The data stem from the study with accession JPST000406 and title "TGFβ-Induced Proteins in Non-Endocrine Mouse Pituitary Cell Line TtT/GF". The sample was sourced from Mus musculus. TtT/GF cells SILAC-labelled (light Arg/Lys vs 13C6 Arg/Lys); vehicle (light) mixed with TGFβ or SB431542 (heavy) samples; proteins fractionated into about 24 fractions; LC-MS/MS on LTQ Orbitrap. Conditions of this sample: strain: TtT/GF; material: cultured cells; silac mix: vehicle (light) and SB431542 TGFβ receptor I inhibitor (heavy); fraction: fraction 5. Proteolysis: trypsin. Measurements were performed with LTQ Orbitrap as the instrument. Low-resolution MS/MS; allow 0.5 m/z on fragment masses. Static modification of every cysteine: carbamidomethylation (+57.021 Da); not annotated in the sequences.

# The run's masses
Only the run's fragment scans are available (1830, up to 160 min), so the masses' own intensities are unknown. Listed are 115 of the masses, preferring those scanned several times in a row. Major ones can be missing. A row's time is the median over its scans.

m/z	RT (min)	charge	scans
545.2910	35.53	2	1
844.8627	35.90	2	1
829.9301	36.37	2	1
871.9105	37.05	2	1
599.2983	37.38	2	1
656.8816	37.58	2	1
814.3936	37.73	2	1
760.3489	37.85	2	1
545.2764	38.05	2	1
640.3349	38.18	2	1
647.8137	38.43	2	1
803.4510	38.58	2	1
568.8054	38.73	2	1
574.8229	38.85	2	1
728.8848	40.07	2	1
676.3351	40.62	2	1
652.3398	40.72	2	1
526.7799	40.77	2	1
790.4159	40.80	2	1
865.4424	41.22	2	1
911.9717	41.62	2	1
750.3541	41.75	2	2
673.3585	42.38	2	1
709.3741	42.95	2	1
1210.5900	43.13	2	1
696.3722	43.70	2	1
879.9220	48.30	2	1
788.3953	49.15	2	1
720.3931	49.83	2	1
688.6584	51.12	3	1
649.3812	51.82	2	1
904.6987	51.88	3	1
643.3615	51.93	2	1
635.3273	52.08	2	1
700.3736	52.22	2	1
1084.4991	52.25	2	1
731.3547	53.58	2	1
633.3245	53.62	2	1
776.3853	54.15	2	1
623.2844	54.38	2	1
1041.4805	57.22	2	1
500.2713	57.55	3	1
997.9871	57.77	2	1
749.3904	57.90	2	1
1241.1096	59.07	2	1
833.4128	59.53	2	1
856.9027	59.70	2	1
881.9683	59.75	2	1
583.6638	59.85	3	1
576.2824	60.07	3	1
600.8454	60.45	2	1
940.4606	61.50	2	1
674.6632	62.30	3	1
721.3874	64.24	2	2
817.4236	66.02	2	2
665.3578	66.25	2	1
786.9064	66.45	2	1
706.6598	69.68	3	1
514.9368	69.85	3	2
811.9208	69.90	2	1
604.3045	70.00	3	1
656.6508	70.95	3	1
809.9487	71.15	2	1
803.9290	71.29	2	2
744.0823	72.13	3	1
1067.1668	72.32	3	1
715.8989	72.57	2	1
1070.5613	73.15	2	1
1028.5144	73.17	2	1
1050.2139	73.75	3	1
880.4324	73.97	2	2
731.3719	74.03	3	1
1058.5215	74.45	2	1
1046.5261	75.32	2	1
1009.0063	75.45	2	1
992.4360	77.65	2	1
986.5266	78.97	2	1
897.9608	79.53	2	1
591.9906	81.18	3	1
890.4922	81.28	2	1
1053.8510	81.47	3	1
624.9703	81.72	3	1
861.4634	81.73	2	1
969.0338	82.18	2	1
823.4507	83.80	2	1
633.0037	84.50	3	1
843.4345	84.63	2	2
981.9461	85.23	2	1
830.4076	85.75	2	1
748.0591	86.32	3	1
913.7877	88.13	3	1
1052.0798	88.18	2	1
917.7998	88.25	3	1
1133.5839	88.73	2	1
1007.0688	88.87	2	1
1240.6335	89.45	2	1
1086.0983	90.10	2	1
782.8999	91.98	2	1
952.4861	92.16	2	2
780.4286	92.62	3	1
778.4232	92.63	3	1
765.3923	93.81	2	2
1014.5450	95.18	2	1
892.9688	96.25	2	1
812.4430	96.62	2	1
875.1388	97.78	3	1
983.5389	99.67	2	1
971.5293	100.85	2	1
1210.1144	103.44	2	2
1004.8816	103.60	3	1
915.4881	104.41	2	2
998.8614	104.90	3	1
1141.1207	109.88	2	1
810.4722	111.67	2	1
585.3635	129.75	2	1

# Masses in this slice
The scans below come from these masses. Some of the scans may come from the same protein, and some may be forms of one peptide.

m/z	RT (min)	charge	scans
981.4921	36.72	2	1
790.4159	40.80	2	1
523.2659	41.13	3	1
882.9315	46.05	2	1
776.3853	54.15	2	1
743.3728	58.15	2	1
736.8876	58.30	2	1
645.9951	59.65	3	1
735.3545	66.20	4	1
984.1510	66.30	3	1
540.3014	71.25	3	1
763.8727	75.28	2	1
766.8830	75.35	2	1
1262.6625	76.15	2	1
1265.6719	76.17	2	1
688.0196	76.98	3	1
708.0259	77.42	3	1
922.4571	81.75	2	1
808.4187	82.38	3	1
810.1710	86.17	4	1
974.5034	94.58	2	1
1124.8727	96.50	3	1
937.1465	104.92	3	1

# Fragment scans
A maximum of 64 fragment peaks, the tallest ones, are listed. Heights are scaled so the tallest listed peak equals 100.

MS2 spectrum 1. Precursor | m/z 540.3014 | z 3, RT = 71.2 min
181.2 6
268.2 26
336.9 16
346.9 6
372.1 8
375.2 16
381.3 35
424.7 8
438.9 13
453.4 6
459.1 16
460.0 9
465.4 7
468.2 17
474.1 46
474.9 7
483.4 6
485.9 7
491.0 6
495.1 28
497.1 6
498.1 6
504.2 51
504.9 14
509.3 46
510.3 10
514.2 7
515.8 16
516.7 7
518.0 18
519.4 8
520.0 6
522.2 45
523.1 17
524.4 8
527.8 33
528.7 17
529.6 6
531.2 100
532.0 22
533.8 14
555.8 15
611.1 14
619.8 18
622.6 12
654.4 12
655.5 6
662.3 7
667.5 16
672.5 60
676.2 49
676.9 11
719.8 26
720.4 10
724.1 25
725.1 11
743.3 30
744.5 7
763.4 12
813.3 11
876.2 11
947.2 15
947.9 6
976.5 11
Proposed peptides:
  K[+6.0201]LEAAEDIAYQLSR[+6.0201]	99%
Annotation: 181.2 is y1+ | 268.2 is y2+ | 381.3 is y3+ | 509.3 is y4+ | 672.5 is y5+ | 336.9 is y5++ | 743.3 is y6+ | 372.1 is y6++ | 519.4 is b5+ | 763.4 is b7+ | 438.9 is b8++ | 474.1 is b9++ | 555.8 is b10++ | 619.8 is b11++ | 676.2 is b12++ | 719.8 is b13++ | 654.4 is y5-H2O+ | 465.4 is b9-H2O++ | 667.5 is b12-H2O++ | 510.3 is y4+ iso1 | 655.5 is y5-H2O+ iso1 | 744.5 is y6+ iso1

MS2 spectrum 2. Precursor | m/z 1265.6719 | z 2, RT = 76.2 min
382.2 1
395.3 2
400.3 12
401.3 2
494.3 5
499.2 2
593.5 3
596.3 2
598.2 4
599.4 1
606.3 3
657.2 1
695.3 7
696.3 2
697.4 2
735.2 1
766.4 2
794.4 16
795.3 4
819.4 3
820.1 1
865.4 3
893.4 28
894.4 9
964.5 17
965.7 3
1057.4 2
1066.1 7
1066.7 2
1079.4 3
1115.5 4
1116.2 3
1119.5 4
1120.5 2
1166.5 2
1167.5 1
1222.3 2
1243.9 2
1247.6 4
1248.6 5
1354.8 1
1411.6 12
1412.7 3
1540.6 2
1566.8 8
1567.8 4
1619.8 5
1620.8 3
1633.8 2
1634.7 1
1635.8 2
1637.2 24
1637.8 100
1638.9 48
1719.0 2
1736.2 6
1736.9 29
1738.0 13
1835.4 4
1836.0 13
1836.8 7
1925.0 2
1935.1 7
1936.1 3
Proposed peptides:
  YHVPVVVVPEGSTSDTQEQAILR[+6.0201]	99%
Annotation: 606.3 is y5+ | 964.5 is y8+ | 1079.4 is y9+ | 1166.5 is y10+ | 1411.6 is y13+ | 1637.8 is y15+ | 819.4 is y15++ | 1736.9 is y16+ | 1836.0 is y17+ | 1935.1 is y18+ | 1066.1 is y20++ | 1115.5 is y21++ | 400.3 is b3+ | 596.3 is b5+ | 695.3 is b6+ | 794.4 is b7+ | 893.4 is b8+ | 1119.5 is b10+ | 1566.8 is b15+ | 1925.0 is b18+ | 1619.8 is y15-H2O+ | 1719.0 is y16-H2O+ | 382.2 is b3-H2O+ | 766.4 is a7+ | 865.4 is a8+ | 401.3 is b3+ iso1 | 696.3 is b6+ iso1 | 795.3 is b7+ iso1 | 894.4 is b8+ iso1 | 965.7 is y8+ iso1 | 1120.5 is b10+ iso1 | 1167.5 is y10+ iso1 | 1412.7 is y13+ iso1 | 1567.8 is b15+ iso1 | 1638.9 is y15+ iso1 | 1738.0 is y16+ iso1 | 1836.8 is y17+ iso1 | 1936.1 is y18+ iso1

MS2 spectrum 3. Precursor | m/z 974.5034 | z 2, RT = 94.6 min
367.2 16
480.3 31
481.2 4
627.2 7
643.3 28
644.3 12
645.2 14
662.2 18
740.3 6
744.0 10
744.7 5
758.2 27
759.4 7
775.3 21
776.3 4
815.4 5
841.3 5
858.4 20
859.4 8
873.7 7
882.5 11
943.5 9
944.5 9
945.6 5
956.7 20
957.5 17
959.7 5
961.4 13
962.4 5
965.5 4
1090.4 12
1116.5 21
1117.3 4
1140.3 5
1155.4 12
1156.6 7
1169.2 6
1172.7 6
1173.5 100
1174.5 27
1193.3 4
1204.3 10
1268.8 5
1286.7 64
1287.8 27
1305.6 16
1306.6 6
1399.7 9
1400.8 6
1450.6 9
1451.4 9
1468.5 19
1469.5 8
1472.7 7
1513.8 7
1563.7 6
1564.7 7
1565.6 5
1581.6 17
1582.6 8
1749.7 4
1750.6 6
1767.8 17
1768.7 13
Proposed peptides:
  ALYSNILGEENTYLWR[+6.0201]	99%
Annotation: 367.2 is y2+ | 480.3 is y3+ | 643.3 is y4+ | 858.4 is y6+ | 1116.5 is y8+ | 1173.5 is y9+ | 1286.7 is y10+ | 1399.7 is y11+ | 1513.8 is y12+ | 882.5 is y14++ | 662.2 is b6+ | 775.3 is b7+ | 961.4 is b9+ | 1090.4 is b10+ | 1204.3 is b11+ | 1305.6 is b12+ | 1468.5 is b13+ | 1581.6 is b14+ | 1767.8 is b15+ | 841.3 is y6-NH3+ | 1155.4 is y9-H2O+ | 645.2 is b6-NH3+ | 758.2 is b7-NH3+ | 815.4 is b8-NH3+ | 943.5 is b9-H2O+ | 1450.6 is b13-H2O+ | 1451.4 is b13-NH3+ | 1563.7 is b14-H2O+ | 1564.7 is b14-NH3+ | 1749.7 is b15-H2O+ | 1750.6 is b15-NH3+ | 965.5 is p-H2O++ | 481.2 is y3+ iso1 | 759.4 is b7-NH3+ iso1 | 776.3 is b7+ iso1 | 859.4 is y6+ iso1 | 962.4 is b9+ iso1 | 1117.3 is y8+ iso1 | 1174.5 is y9+ iso1 | 1287.8 is y10+ iso1 | 1306.6 is b12+ iso1 | 1400.8 is y11+ iso1 | 1469.5 is b13+ iso1 | 1565.6 is b14-NH3+ iso1 | 1582.6 is b14+ iso1 | 1768.7 is b15+ iso1

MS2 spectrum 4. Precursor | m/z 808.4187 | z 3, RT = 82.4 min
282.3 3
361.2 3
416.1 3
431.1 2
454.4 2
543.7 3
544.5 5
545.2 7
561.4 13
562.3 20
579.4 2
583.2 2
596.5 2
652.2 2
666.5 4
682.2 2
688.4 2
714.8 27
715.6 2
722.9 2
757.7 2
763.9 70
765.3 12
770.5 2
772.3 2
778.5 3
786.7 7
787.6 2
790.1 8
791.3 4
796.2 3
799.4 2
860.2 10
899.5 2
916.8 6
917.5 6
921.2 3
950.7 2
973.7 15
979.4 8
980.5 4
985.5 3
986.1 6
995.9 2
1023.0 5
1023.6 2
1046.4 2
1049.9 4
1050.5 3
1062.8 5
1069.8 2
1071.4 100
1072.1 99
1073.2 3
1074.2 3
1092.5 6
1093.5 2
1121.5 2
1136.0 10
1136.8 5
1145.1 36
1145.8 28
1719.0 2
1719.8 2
Proposed peptides:
  K[+6.0201]FPVLNPATEEVICHVEEGDK[+6.0201]	99%
Annotation: 454.4 is y4+ | 583.2 is y5+ | 682.2 is y6+ | 979.4 is y8+ | 1092.5 is y9+ | 596.5 is y10++ | 860.2 is y15++ | 916.8 is y16++ | 973.7 is y17++ | 1023.0 is y18++ | 1071.4 is y19++ | 714.8 is y19+++ | 1145.1 is y20++ | 763.9 is y20+++ | 282.3 is b2+ | 666.5 is b12++ | 921.2 is b16++ | 985.5 is b17++ | 361.2 is b3-H2O+ | 688.4 is b6-NH3+ | 1136.0 is b20++ or y20-H2O++ | 980.5 is y8+ iso1 | 1093.5 is y9+ iso1

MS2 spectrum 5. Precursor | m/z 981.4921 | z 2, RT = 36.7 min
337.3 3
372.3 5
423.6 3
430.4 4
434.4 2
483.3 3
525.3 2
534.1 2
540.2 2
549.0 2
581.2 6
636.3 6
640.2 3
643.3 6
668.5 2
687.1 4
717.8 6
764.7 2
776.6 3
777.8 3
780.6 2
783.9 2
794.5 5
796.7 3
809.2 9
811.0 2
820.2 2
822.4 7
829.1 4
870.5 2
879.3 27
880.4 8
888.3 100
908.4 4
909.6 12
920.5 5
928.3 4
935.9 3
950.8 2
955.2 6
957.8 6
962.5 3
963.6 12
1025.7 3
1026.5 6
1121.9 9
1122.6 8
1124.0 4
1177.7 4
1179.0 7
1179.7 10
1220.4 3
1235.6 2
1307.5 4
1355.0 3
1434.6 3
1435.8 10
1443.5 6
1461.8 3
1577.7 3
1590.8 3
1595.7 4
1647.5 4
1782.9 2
Proposed peptides:
  GEPGSVGAQGPPGPSGEEGK[+6.0201]R[+6.0201]	99%
Annotation: 372.3 is y3+ | 1025.7 is y10+ | 1179.7 is y12+ | 1435.8 is y15+ | 888.3 is y19++ | 1461.8 is b17+ | 1590.8 is b18+ | 483.3 is y4-H2O+ | 879.3 is y19-H2O++ | 822.4 is b10-H2O+ | 920.5 is b11-NH3+

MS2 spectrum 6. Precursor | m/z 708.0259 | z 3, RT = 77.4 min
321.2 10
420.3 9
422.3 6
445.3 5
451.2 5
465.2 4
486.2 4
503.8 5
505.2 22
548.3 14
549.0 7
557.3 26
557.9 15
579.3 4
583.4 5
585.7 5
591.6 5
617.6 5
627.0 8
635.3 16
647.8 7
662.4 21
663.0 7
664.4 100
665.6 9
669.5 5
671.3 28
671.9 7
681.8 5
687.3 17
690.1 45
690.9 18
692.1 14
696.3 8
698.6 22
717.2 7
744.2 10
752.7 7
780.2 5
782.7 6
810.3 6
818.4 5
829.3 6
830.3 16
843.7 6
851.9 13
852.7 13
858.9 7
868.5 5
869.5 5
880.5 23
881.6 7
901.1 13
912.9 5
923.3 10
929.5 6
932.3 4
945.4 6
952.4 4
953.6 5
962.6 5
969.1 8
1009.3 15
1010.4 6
Proposed peptides:
  GAALDVHESEPFSFSQGPLK[+6.0201]	90%
Annotation: 420.3 is y4+ | 548.3 is y5+ | 635.3 is y6+ | 557.3 is y10++ | 664.4 is b7+ | 1009.3 is b10+ | 505.2 is b10++ | 671.3 is b13++ | 744.2 is b14++ | 851.9 is b16++ | 880.5 is b9+ or b17++ | 1010.4 is b10+ iso1

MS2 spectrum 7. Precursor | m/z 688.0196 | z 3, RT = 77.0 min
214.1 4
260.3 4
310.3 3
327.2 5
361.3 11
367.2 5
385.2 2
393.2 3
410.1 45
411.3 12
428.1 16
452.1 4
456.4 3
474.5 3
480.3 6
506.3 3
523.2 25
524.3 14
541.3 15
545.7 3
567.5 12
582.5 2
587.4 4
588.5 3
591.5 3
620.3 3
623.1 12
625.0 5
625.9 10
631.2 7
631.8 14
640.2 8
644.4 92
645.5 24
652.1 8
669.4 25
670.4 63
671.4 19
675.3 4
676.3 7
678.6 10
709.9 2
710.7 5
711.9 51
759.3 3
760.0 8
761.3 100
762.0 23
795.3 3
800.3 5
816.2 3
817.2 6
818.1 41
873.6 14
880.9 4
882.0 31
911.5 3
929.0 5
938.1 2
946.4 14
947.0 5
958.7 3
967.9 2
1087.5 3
Proposed peptides:
  GLEQIVCEPHNEINYLK[+6.0201]	99%
Annotation: 567.5 is y9++ | 631.8 is y10++ | 711.9 is y11++ | 761.3 is y12++ | 818.1 is y13++ | 882.0 is y14++ | 669.4 is y16+++ | 428.1 is b4+ | 541.3 is b5+ | 640.2 is b6+ | 800.3 is b7+ | 410.1 is b4-H2O+ | 523.2 is b5-H2O+ | 911.5 is b8-H2O+ | 946.4 is y15++ or b16-H2O++ | 411.3 is b4-H2O+ iso1

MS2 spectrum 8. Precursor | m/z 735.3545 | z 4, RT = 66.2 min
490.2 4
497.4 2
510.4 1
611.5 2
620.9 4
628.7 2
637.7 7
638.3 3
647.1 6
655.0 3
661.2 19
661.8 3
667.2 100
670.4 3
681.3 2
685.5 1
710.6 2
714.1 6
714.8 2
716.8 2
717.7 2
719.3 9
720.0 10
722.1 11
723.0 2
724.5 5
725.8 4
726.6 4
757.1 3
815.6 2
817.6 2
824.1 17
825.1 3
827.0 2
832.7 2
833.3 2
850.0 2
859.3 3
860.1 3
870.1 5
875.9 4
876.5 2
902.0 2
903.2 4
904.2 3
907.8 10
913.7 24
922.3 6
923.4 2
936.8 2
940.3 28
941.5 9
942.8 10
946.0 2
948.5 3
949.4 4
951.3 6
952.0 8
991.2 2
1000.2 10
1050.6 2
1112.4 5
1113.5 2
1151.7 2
Proposed peptides:
  LSLEGDHSTPPSAYGSVKPYTNFDAER	99%
Annotation: 490.2 is y4+ | 1112.4 is y9+ | 824.1 is y14++ | 1000.2 is y18++ | 667.2 is y18+++ | 940.3 is b9+ | 1151.7 is b22++ | 719.3 is b14-H2O++ | 913.7 is y25+++ or b18++ | 941.5 is b9+ iso1 | 1113.5 is y9+ iso1

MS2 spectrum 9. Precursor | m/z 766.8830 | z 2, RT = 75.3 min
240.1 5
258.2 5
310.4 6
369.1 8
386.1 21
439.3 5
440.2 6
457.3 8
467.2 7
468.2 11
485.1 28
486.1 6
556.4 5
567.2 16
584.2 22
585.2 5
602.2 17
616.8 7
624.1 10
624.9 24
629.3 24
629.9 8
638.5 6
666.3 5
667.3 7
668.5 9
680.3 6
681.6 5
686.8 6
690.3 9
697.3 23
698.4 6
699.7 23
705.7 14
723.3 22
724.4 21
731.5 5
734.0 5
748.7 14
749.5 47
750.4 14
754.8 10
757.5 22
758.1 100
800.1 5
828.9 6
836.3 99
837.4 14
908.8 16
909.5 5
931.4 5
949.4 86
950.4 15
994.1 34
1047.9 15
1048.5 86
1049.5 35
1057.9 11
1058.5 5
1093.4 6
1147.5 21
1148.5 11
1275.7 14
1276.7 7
Proposed peptides:
  CPQVVISFYEER[+6.0201]	99%
Annotation: 439.3 is y3+ | 602.2 is y4+ | 749.5 is y5+ | 836.3 is y6+ | 949.4 is y7+ | 1048.5 is y8+ | 1147.5 is y9+ | 1275.7 is y10+ | 638.5 is y10++ | 686.8 is y11++ | 258.2 is b2+ | 386.1 is b3+ | 485.1 is b4+ | 584.2 is b5+ | 697.3 is b6+ | 629.3 is y10-H2O++ | 240.1 is b2-H2O+ | 369.1 is b3-NH3+ | 467.2 is b4-H2O+ | 468.2 is b4-NH3+ | 567.2 is b5-NH3+ | 680.3 is b6-NH3+ | 556.4 is a5+ | 758.1 is p-H2O++ | 486.1 is b4+ iso1 | 698.4 is b6+ iso1 | 750.4 is y5+ iso1 | 837.4 is y6+ iso1 | 950.4 is y7+ iso1 | 1049.5 is y8+ iso1 | 1148.5 is y9+ iso1 | 1276.7 is y10+ iso1

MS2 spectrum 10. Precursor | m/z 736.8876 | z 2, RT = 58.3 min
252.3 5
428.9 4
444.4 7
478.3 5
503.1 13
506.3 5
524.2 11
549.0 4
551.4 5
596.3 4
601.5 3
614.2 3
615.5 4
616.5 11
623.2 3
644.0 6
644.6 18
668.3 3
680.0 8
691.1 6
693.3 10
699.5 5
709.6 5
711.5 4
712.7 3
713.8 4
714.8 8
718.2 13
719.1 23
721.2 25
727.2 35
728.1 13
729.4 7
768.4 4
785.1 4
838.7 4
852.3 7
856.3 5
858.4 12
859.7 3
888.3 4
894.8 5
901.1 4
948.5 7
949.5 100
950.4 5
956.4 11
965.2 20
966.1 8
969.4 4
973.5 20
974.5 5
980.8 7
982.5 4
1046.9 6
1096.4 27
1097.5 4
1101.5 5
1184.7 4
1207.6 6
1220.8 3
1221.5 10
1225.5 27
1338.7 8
Proposed peptides:
  K[+6.0201]IEFPMPNEEAR[+6.0201]	99%
Annotation: 721.2 is y6+ | 852.3 is y7+ | 949.5 is y8+ | 1096.4 is y9+ | 1225.5 is y10+ | 1338.7 is y11+ | 524.2 is b4+ | 1221.5 is b10+ | 506.3 is b4-H2O+ | 950.4 is y8+ iso1 | 1097.5 is y9+ iso1

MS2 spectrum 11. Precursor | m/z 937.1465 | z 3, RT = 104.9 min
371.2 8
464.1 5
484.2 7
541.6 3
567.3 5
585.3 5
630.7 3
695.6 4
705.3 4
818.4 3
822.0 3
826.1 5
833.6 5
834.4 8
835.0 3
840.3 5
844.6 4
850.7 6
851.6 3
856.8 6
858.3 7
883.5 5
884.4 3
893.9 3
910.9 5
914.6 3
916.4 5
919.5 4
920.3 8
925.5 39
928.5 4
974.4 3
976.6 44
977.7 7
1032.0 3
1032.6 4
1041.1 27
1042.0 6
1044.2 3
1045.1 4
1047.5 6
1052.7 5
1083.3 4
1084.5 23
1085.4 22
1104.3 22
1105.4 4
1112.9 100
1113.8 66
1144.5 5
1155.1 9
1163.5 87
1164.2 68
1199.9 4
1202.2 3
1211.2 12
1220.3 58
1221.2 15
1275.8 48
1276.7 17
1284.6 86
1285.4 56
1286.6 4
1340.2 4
Proposed peptides:
  LQELTGSEGQVFMENVTQLLQSSHK[+6.0201]	99%
Annotation: 705.3 is y6+ | 818.4 is y7+ | 1047.5 is y9+ | 695.6 is y12++ | 834.4 is y14++ | 976.6 is y17++ | 1041.1 is y18++ | 1084.5 is y19++ | 1112.9 is y20++ | 1163.5 is y21++ | 1220.3 is y22++ | 1284.6 is y23++ | 371.2 is b3+ | 484.2 is b4+ | 585.3 is b5+ | 858.3 is b8+ | 928.5 is y8-H2O+ | 1211.2 is y22-H2O++ | 1275.8 is y23-H2O++ | 567.3 is b5-H2O+ | 840.3 is b8-H2O+ | 1104.3 is y20-H2O++ or y20-NH3++ | 1155.1 is y21-NH3++ or y21-H2O++

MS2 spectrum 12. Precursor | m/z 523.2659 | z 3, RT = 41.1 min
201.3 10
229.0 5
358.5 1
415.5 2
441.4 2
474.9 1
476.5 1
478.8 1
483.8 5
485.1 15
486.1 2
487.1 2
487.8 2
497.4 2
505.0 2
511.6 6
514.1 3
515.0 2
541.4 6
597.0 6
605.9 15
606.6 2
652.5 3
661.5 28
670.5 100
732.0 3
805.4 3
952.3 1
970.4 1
Proposed peptides:
  DLEEDHACIPIKK	99%
Annotation: 483.8 is y8++ | 541.4 is y9++ | 605.9 is y10++ | 670.5 is y11++ | 229.0 is b2+ | 597.0 is y10-H2O++ | 661.5 is y11-H2O++ | 485.1 is y12+++ or y4+

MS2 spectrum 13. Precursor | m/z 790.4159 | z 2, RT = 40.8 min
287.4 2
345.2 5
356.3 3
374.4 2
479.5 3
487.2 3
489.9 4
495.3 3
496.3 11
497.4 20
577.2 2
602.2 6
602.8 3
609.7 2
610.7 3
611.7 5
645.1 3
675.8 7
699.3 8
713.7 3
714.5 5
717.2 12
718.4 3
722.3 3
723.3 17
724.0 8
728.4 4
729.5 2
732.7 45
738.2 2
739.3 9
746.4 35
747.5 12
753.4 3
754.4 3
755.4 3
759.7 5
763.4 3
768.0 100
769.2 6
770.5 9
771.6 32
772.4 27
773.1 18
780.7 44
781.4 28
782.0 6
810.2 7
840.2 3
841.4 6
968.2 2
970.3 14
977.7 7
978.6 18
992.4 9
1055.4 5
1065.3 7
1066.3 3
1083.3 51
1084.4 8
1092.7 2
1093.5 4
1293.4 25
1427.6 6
Proposed peptides:
  DLEEDHACIPIK[+6.0201]K[+6.0201]	99%
Annotation: 497.4 is y4+ | 770.5 is y6+ | 841.4 is y7+ | 978.6 is y8+ | 489.9 is y8++ | 1093.5 is y9+ | 732.7 is y12++ | 487.2 is b4+ | 602.2 is b5+ | 739.3 is b6+ | 810.2 is b7+ | 970.3 is b8+ | 1083.3 is b9+ | 1293.4 is b11+ | 1427.6 is b12+ | 753.4 is y6-NH3+ | 724.0 is y12-H2O++ | 1065.3 is b9-H2O+ | 1055.4 is a9+ | 781.4 is p-H2O++ | 1066.3 is b9-H2O+ iso1 | 1084.4 is b9+ iso1

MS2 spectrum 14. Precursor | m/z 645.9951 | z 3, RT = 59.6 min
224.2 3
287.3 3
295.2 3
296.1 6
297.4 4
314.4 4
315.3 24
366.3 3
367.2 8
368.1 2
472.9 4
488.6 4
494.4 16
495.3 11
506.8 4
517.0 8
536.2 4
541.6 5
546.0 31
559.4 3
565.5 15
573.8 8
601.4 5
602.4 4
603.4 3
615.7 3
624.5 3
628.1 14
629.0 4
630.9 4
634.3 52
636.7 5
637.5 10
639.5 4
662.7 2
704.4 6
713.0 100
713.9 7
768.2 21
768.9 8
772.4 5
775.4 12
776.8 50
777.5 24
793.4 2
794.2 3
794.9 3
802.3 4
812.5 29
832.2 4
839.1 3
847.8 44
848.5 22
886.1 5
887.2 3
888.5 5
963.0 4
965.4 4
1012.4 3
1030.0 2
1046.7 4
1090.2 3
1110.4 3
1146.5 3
Proposed peptides:
  QLAAQFMNGSLSEEDK[+6.0201]R[+6.0201]	99%
Annotation: 315.3 is y2+ | 559.4 is y4+ | 775.4 is y6+ | 888.5 is y7+ | 517.0 is y9++ | 1146.5 is y10+ | 573.8 is y10++ | 639.5 is y11++ | 713.0 is y12++ | 776.8 is y13++ | 812.5 is y14++ | 847.8 is y15++ | 768.2 is y13-H2O++ | 224.2 is b2-H2O+ | 295.2 is b3-H2O+ | 296.1 is b3-NH3+ | 366.3 is b4-H2O+ | 367.2 is b4-NH3+ | 494.4 is b5-H2O+ | 772.4 is b7-H2O+ | 368.1 is b4-NH3+ iso1

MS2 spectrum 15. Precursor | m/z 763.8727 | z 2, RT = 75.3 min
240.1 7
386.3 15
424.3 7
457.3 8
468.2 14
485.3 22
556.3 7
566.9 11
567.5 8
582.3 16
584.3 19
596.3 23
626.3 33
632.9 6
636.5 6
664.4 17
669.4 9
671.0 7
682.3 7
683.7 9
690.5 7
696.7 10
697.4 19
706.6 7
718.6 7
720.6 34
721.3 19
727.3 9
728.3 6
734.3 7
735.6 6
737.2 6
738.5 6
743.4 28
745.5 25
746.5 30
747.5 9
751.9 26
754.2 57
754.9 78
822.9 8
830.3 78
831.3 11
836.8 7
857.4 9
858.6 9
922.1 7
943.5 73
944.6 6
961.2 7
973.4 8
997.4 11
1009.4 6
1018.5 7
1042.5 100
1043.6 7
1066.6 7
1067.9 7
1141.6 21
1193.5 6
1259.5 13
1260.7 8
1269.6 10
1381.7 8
Against scan 9, this peptide measures about 6.02 Da lighter. Recurring here: that scan's b3+, b4+, b5+ and b6+. Shifted by that mass: scan 9's y4+ to 596.3, y5+ to 743.4, y6+ to 830.3, y7+ to 943.5, y8+ to 1042.5.
Proposed peptides:
  CPQVVISFYEER	99%
Annotation: 596.3 is y4+ | 743.4 is y5+ | 830.3 is y6+ | 943.5 is y7+ | 1042.5 is y8+ | 1141.6 is y9+ | 1269.6 is y10+ | 386.3 is b3+ | 485.3 is b4+ | 584.3 is b5+ | 697.4 is b6+ | 240.1 is b2-H2O+ | 468.2 is b4-NH3+ | 457.3 is a4+ | 556.3 is a5+ | 669.4 is a6+ | 1066.6 is a9+ | 754.9 is p-H2O++ | 831.3 is y6+ iso1 | 944.6 is y7+ iso1 | 1043.6 is y8+ iso1

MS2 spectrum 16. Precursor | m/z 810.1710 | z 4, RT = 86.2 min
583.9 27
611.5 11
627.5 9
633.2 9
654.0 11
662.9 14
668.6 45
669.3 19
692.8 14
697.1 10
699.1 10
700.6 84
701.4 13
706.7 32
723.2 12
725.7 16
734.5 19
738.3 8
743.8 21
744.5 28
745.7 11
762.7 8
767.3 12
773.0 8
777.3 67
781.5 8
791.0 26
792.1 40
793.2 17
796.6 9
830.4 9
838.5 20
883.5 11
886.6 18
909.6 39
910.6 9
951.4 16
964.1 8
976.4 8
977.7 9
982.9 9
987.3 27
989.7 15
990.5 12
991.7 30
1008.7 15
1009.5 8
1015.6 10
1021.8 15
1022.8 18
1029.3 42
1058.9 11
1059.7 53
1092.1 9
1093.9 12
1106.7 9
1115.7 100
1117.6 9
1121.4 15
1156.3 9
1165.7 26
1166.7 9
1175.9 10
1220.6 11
Proposed peptides:
  TAVIDHHNYDVSDLGQHTLIVADTENLLK[+6.0201]	99%
Annotation: 838.5 is y7+ | 909.6 is y8+ | 1008.7 is y9+ | 987.3 is y18++ | 1175.9 is y21++ | 734.5 is b13++ | 791.0 is b14++ | 883.5 is b16++ | 706.7 is b19+++ | 1115.7 is b20++ | 777.3 is b21+++ | 1029.3 is b28+++ | 668.6 is y12++ or b18+++ | 910.6 is y8+ iso1

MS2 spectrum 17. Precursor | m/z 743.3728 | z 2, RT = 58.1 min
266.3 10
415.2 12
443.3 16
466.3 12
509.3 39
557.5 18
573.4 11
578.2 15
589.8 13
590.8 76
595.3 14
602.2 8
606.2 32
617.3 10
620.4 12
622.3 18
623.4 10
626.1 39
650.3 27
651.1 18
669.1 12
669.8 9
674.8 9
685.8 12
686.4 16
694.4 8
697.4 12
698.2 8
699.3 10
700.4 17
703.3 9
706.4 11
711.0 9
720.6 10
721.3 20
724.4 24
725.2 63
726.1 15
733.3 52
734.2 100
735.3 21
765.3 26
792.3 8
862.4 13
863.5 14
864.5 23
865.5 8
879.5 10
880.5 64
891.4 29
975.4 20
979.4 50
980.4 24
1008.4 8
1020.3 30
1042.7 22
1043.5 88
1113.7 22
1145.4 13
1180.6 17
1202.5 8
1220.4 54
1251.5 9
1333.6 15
Proposed peptides:
  FSAHYDAVEAELK[+6.0201]	99%
Annotation: 266.3 is y2+ | 466.3 is y4+ | 595.3 is y5+ | 694.4 is y6+ | 765.3 is y7+ | 880.5 is y8+ | 1043.5 is y9+ | 1180.6 is y10+ | 590.8 is y10++ | 1251.5 is y11+ | 626.1 is y11++ | 443.3 is b4+ | 606.2 is b5+ | 721.3 is b6+ | 792.3 is b7+ | 891.4 is b8+ | 1020.3 is b9+ | 1220.4 is b11+ | 1333.6 is b12+ | 862.4 is y8-H2O+ | 703.3 is b6-H2O+ | 1202.5 is b11-H2O+ | 415.2 is a4+ | 578.2 is a5+ or y5-NH3+ | 734.2 is p-H2O++

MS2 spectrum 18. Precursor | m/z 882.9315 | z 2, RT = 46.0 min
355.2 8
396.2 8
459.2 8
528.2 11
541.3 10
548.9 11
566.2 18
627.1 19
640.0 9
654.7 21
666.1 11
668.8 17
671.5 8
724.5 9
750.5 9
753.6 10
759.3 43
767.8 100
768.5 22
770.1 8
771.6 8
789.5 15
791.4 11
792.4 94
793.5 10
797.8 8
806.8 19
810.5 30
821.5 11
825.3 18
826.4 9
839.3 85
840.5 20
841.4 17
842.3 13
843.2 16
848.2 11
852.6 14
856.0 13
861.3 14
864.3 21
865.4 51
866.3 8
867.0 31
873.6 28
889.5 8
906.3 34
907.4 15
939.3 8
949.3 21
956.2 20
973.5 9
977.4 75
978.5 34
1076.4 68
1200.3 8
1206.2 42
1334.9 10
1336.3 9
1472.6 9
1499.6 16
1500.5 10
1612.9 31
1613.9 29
Proposed peptides:
  TESNQEVANPEHYIK[+6.0201]	99%
Annotation: 566.2 is y4+ | 792.4 is y6+ | 906.3 is y7+ | 977.4 is y8+ | 1076.4 is y9+ | 724.5 is y12++ | 767.8 is y13++ | 1336.3 is b12+ | 668.8 is b12++ | 1499.6 is b13+ | 750.5 is b13++ | 806.8 is b14++ | 770.1 is b7-H2O+ | 793.5 is y6+ iso1 | 907.4 is y7+ iso1 | 978.5 is y8+ iso1 | 1500.5 is b13+ iso1

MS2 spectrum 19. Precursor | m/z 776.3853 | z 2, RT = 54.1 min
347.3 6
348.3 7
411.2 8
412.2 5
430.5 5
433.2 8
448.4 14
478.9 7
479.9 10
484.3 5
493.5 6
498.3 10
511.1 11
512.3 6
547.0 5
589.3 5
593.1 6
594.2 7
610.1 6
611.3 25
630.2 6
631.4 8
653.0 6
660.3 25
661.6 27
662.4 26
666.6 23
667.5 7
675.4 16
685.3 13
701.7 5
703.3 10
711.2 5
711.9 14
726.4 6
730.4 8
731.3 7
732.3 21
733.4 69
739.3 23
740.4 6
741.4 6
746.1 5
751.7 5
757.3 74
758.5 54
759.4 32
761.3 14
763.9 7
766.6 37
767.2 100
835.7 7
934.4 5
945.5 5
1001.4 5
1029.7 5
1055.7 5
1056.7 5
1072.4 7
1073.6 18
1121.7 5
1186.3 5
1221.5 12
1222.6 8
Proposed peptides:
  EVHIQAENAEFMK[+6.0201]	99%
Annotation: 631.4 is y5+ | 945.5 is y8+ | 1073.6 is y9+ | 662.4 is y11++ | 711.9 is y12++ | 1121.7 is b10+ | 348.3 is b3-H2O+ | 589.3 is b5-H2O+ | 660.3 is b6-H2O+ | 767.2 is p-H2O++

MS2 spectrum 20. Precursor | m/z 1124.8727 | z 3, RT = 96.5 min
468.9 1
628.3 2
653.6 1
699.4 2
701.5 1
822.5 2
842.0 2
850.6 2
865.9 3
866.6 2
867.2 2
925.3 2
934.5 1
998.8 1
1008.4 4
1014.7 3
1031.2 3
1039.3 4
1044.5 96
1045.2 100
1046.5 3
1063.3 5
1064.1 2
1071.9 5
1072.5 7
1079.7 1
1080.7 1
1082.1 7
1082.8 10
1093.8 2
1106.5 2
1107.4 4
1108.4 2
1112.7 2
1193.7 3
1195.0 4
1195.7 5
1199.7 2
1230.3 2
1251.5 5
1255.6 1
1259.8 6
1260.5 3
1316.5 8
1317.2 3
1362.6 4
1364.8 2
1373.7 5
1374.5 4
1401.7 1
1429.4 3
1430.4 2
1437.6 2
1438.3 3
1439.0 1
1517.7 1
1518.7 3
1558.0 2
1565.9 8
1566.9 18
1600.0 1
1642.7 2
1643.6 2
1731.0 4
Proposed peptides:
  AGLPCQDLEFVQFHPTGIYGAGCLITEGCR[+6.0201]	99%
Annotation: 1014.7 is y8+ | 1199.7 is y11+ | 1362.6 is y12+ | 1731.0 is y16+ | 865.9 is y16++ | 1008.4 is y18++ | 1259.8 is y22++ | 1316.5 is y23++ | 1565.9 is y27++ | 1044.5 is y27+++ | 1063.3 is y19-H2O++ | 1112.7 is y20-H2O++

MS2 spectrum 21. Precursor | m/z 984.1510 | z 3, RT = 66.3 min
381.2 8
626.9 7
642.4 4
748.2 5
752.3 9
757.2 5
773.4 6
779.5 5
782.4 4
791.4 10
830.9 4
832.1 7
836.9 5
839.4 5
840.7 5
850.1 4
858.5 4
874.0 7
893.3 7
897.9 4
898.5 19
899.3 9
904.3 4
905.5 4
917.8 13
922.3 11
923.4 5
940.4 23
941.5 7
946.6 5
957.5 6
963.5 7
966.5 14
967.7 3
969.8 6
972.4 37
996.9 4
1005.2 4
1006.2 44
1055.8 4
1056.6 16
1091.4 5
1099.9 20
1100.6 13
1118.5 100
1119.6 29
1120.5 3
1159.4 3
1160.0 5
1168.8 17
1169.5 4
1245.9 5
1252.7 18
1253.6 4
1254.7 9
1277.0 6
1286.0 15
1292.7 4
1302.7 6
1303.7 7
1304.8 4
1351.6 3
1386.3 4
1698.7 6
Proposed peptides:
  LSLEGDHSTPPSAYGSVK[+6.0201]PYTNFDAER[+6.0201]	99%
Annotation: 381.2 is y3+ | 858.5 is y7+ | 1118.5 is y9+ | 1252.7 is y10+ | 626.9 is y10++ | 1351.6 is y11+ | 957.5 is y17++ | 1006.2 is y18++ | 1056.6 is y19++ | 1099.9 is y20++ | 1168.8 is y21++ | 1254.7 is y23++ | 917.8 is y25+++ | 752.3 is b7+ | 839.4 is b8+ | 940.4 is b9+ | 1292.7 is b13+ | 1698.7 is b17+ | 850.1 is b17++ | 1286.0 is b24++ | 791.4 is b16-H2O++ | 941.5 is b9+ iso1 | 1119.6 is y9+ iso1 | 1253.6 is y10+ iso1

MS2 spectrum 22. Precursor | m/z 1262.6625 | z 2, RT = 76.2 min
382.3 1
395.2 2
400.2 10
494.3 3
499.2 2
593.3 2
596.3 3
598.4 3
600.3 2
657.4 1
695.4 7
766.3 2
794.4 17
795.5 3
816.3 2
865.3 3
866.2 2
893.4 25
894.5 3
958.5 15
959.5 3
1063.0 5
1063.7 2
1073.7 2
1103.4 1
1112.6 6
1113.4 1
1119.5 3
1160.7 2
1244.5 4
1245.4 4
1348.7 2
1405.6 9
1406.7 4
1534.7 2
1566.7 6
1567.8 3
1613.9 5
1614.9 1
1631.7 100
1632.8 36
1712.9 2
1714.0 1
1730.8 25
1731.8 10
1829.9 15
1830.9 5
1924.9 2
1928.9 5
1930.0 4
Against scan 2, the neutral mass is about 6.02 Da lighter. Recurring here: scan 2's b3+, b5+, b6+, b7+, b8+, b10+, b15+ and b18+. Moved by the same mass: that scan's y5+ to 600.3, y8+ to 958.5, y10+ to 1160.7, y13+ to 1405.6, y15+ to 1631.7.
Proposed peptides:
  YHVPVVVVPEGSTSDTQEQAILR	99%
Annotation: 600.3 is y5+ | 958.5 is y8+ | 1160.7 is y10+ | 1348.7 is y12+ | 1405.6 is y13+ | 1534.7 is y14+ | 1631.7 is y15+ | 816.3 is y15++ | 1730.8 is y16+ | 1829.9 is y17+ | 1928.9 is y18+ | 1112.6 is y21++ | 400.2 is b3+ | 596.3 is b5+ | 695.4 is b6+ | 794.4 is b7+ | 893.4 is b8+ | 1119.5 is b10+ | 1566.7 is b15+ | 1924.9 is b18+ | 1244.5 is y11-NH3+ | 1712.9 is y16-H2O+ | 795.5 is b7+ iso1 | 894.5 is b8+ iso1 | 959.5 is y8+ iso1 | 1406.7 is y13+ iso1 | 1567.8 is b15+ iso1 | 1632.8 is y15+ iso1 | 1714.0 is y16-H2O+ iso1 | 1731.8 is y16+ iso1 | 1830.9 is y17+ iso1 | 1930.0 is y18+ iso1

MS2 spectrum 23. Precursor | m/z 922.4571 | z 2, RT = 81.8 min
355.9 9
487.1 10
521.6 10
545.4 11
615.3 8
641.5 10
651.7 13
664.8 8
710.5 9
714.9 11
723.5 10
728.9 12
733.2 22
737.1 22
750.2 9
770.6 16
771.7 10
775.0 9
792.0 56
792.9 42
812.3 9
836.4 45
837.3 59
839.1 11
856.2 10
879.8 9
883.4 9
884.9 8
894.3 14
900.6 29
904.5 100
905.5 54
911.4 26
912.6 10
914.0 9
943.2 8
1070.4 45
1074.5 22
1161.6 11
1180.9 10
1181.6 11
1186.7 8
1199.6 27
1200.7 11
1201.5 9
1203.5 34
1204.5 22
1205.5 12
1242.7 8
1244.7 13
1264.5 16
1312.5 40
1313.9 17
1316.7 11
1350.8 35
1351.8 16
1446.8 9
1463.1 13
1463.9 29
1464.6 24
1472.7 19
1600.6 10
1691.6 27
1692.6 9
Proposed peptides:
  TAAQCLEHYEFLLDK[+6.0201]	99%
Annotation: 641.5 is y5+ | 770.6 is y6+ | 1070.4 is y8+ | 1199.6 is y9+ | 1312.5 is y10+ | 1472.7 is y11+ | 737.1 is y11++ | 1600.6 is y12+ | 836.4 is y13++ | 911.4 is b8+ | 1074.5 is b9+ | 1203.5 is b10+ | 1350.8 is b11+ | 1691.6 is b14+ | 1181.6 is y9-H2O+ | 792.0 is y12-H2O++ | 894.3 is b8-NH3+ | 1446.8 is b12-NH3+ | 883.4 is a8+ | 771.7 is y6+ iso1 | 912.6 is b8+ iso1 | 1200.7 is y9+ iso1 | 1204.5 is b10+ iso1 | 1351.8 is b11+ iso1 | 1692.6 is b14+ iso1

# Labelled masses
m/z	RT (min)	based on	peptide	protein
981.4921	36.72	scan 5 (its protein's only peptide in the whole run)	GEPGSVGAQGPPGPSGEEGK[+6.0201]R[+6.0201]	Col1a2 (rests on one peptide)
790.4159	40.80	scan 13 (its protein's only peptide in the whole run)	DLEEDHACIPIK[+6.0201]K[+6.0201]	Eef2 (rests on one peptide)
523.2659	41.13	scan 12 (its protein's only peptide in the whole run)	DLEEDHACIPIKK	Eef2 (rests on one peptide)
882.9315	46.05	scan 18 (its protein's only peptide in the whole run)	TESNQEVANPEHYIK[+6.0201]	Eif4e (rests on one peptide)
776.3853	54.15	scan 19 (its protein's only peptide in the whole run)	EVHIQAENAEFMK[+6.0201]	Hmox1 (rests on one peptide)
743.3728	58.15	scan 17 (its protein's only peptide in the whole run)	FSAHYDAVEAELK[+6.0201]	Fam50a (or a close relative) (rests on one peptide)
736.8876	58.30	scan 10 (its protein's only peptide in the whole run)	K[+6.0201]IEFPMPNEEAR[+6.0201]	Psmc3 (rests on one peptide)
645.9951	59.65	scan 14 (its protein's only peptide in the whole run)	QLAAQFMNGSLSEEDK[+6.0201]R[+6.0201]	Bid (rests on one peptide)
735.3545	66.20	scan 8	LSLEGDHSTPPSAYGSVKPYTNFDAER	Anxa2
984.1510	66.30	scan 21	LSLEGDHSTPPSAYGSVK[+6.0201]PYTNFDAER[+6.0201]	Anxa2
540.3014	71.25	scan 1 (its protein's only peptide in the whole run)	K[+6.0201]LEAAEDIAYQLSR[+6.0201]	Phb1 (rests on one peptide)
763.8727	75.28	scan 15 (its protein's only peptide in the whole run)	CPQVVISFYEER	Cbx1 (rests on one peptide)
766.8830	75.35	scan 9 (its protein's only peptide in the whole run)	CPQVVISFYEER[+6.0201]	Cbx1 (rests on one peptide)
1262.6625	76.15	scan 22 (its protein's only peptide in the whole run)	YHVPVVVVPEGSTSDTQEQAILR	Rpn2 (rests on one peptide)
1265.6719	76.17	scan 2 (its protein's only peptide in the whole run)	YHVPVVVVPEGSTSDTQEQAILR[+6.0201]	Rpn2 (rests on one peptide)
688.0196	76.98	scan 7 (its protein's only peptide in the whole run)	GLEQIVCEPHNEINYLK[+6.0201]	Itga6 (rests on one peptide)
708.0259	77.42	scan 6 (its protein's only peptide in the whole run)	GAALDVHESEPFSFSQGPLK[+6.0201]	Ctbp1 (rests on one peptide)
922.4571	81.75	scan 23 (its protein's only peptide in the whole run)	TAAQCLEHYEFLLDK[+6.0201]	Cdc5l (rests on one peptide)
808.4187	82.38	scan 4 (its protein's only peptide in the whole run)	K[+6.0201]FPVLNPATEEVICHVEEGDK[+6.0201]	Aldh1a1 (or a close relative) (rests on one peptide)
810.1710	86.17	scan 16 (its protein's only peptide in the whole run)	TAVIDHHNYDVSDLGQHTLIVADTENLLK[+6.0201]	Ddost (rests on one peptide)
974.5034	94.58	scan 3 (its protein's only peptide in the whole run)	ALYSNILGEENTYLWR[+6.0201]	Slc25a3 (rests on one peptide)
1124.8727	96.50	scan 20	AGLPCQDLEFVQFHPTGIYGAGCLITEGCR[+6.0201]	Sdha
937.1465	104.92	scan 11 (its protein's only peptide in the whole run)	LQELTGSEGQVFMENVTQLLQSSHK[+6.0201]	Ciapin1 (rests on one peptide)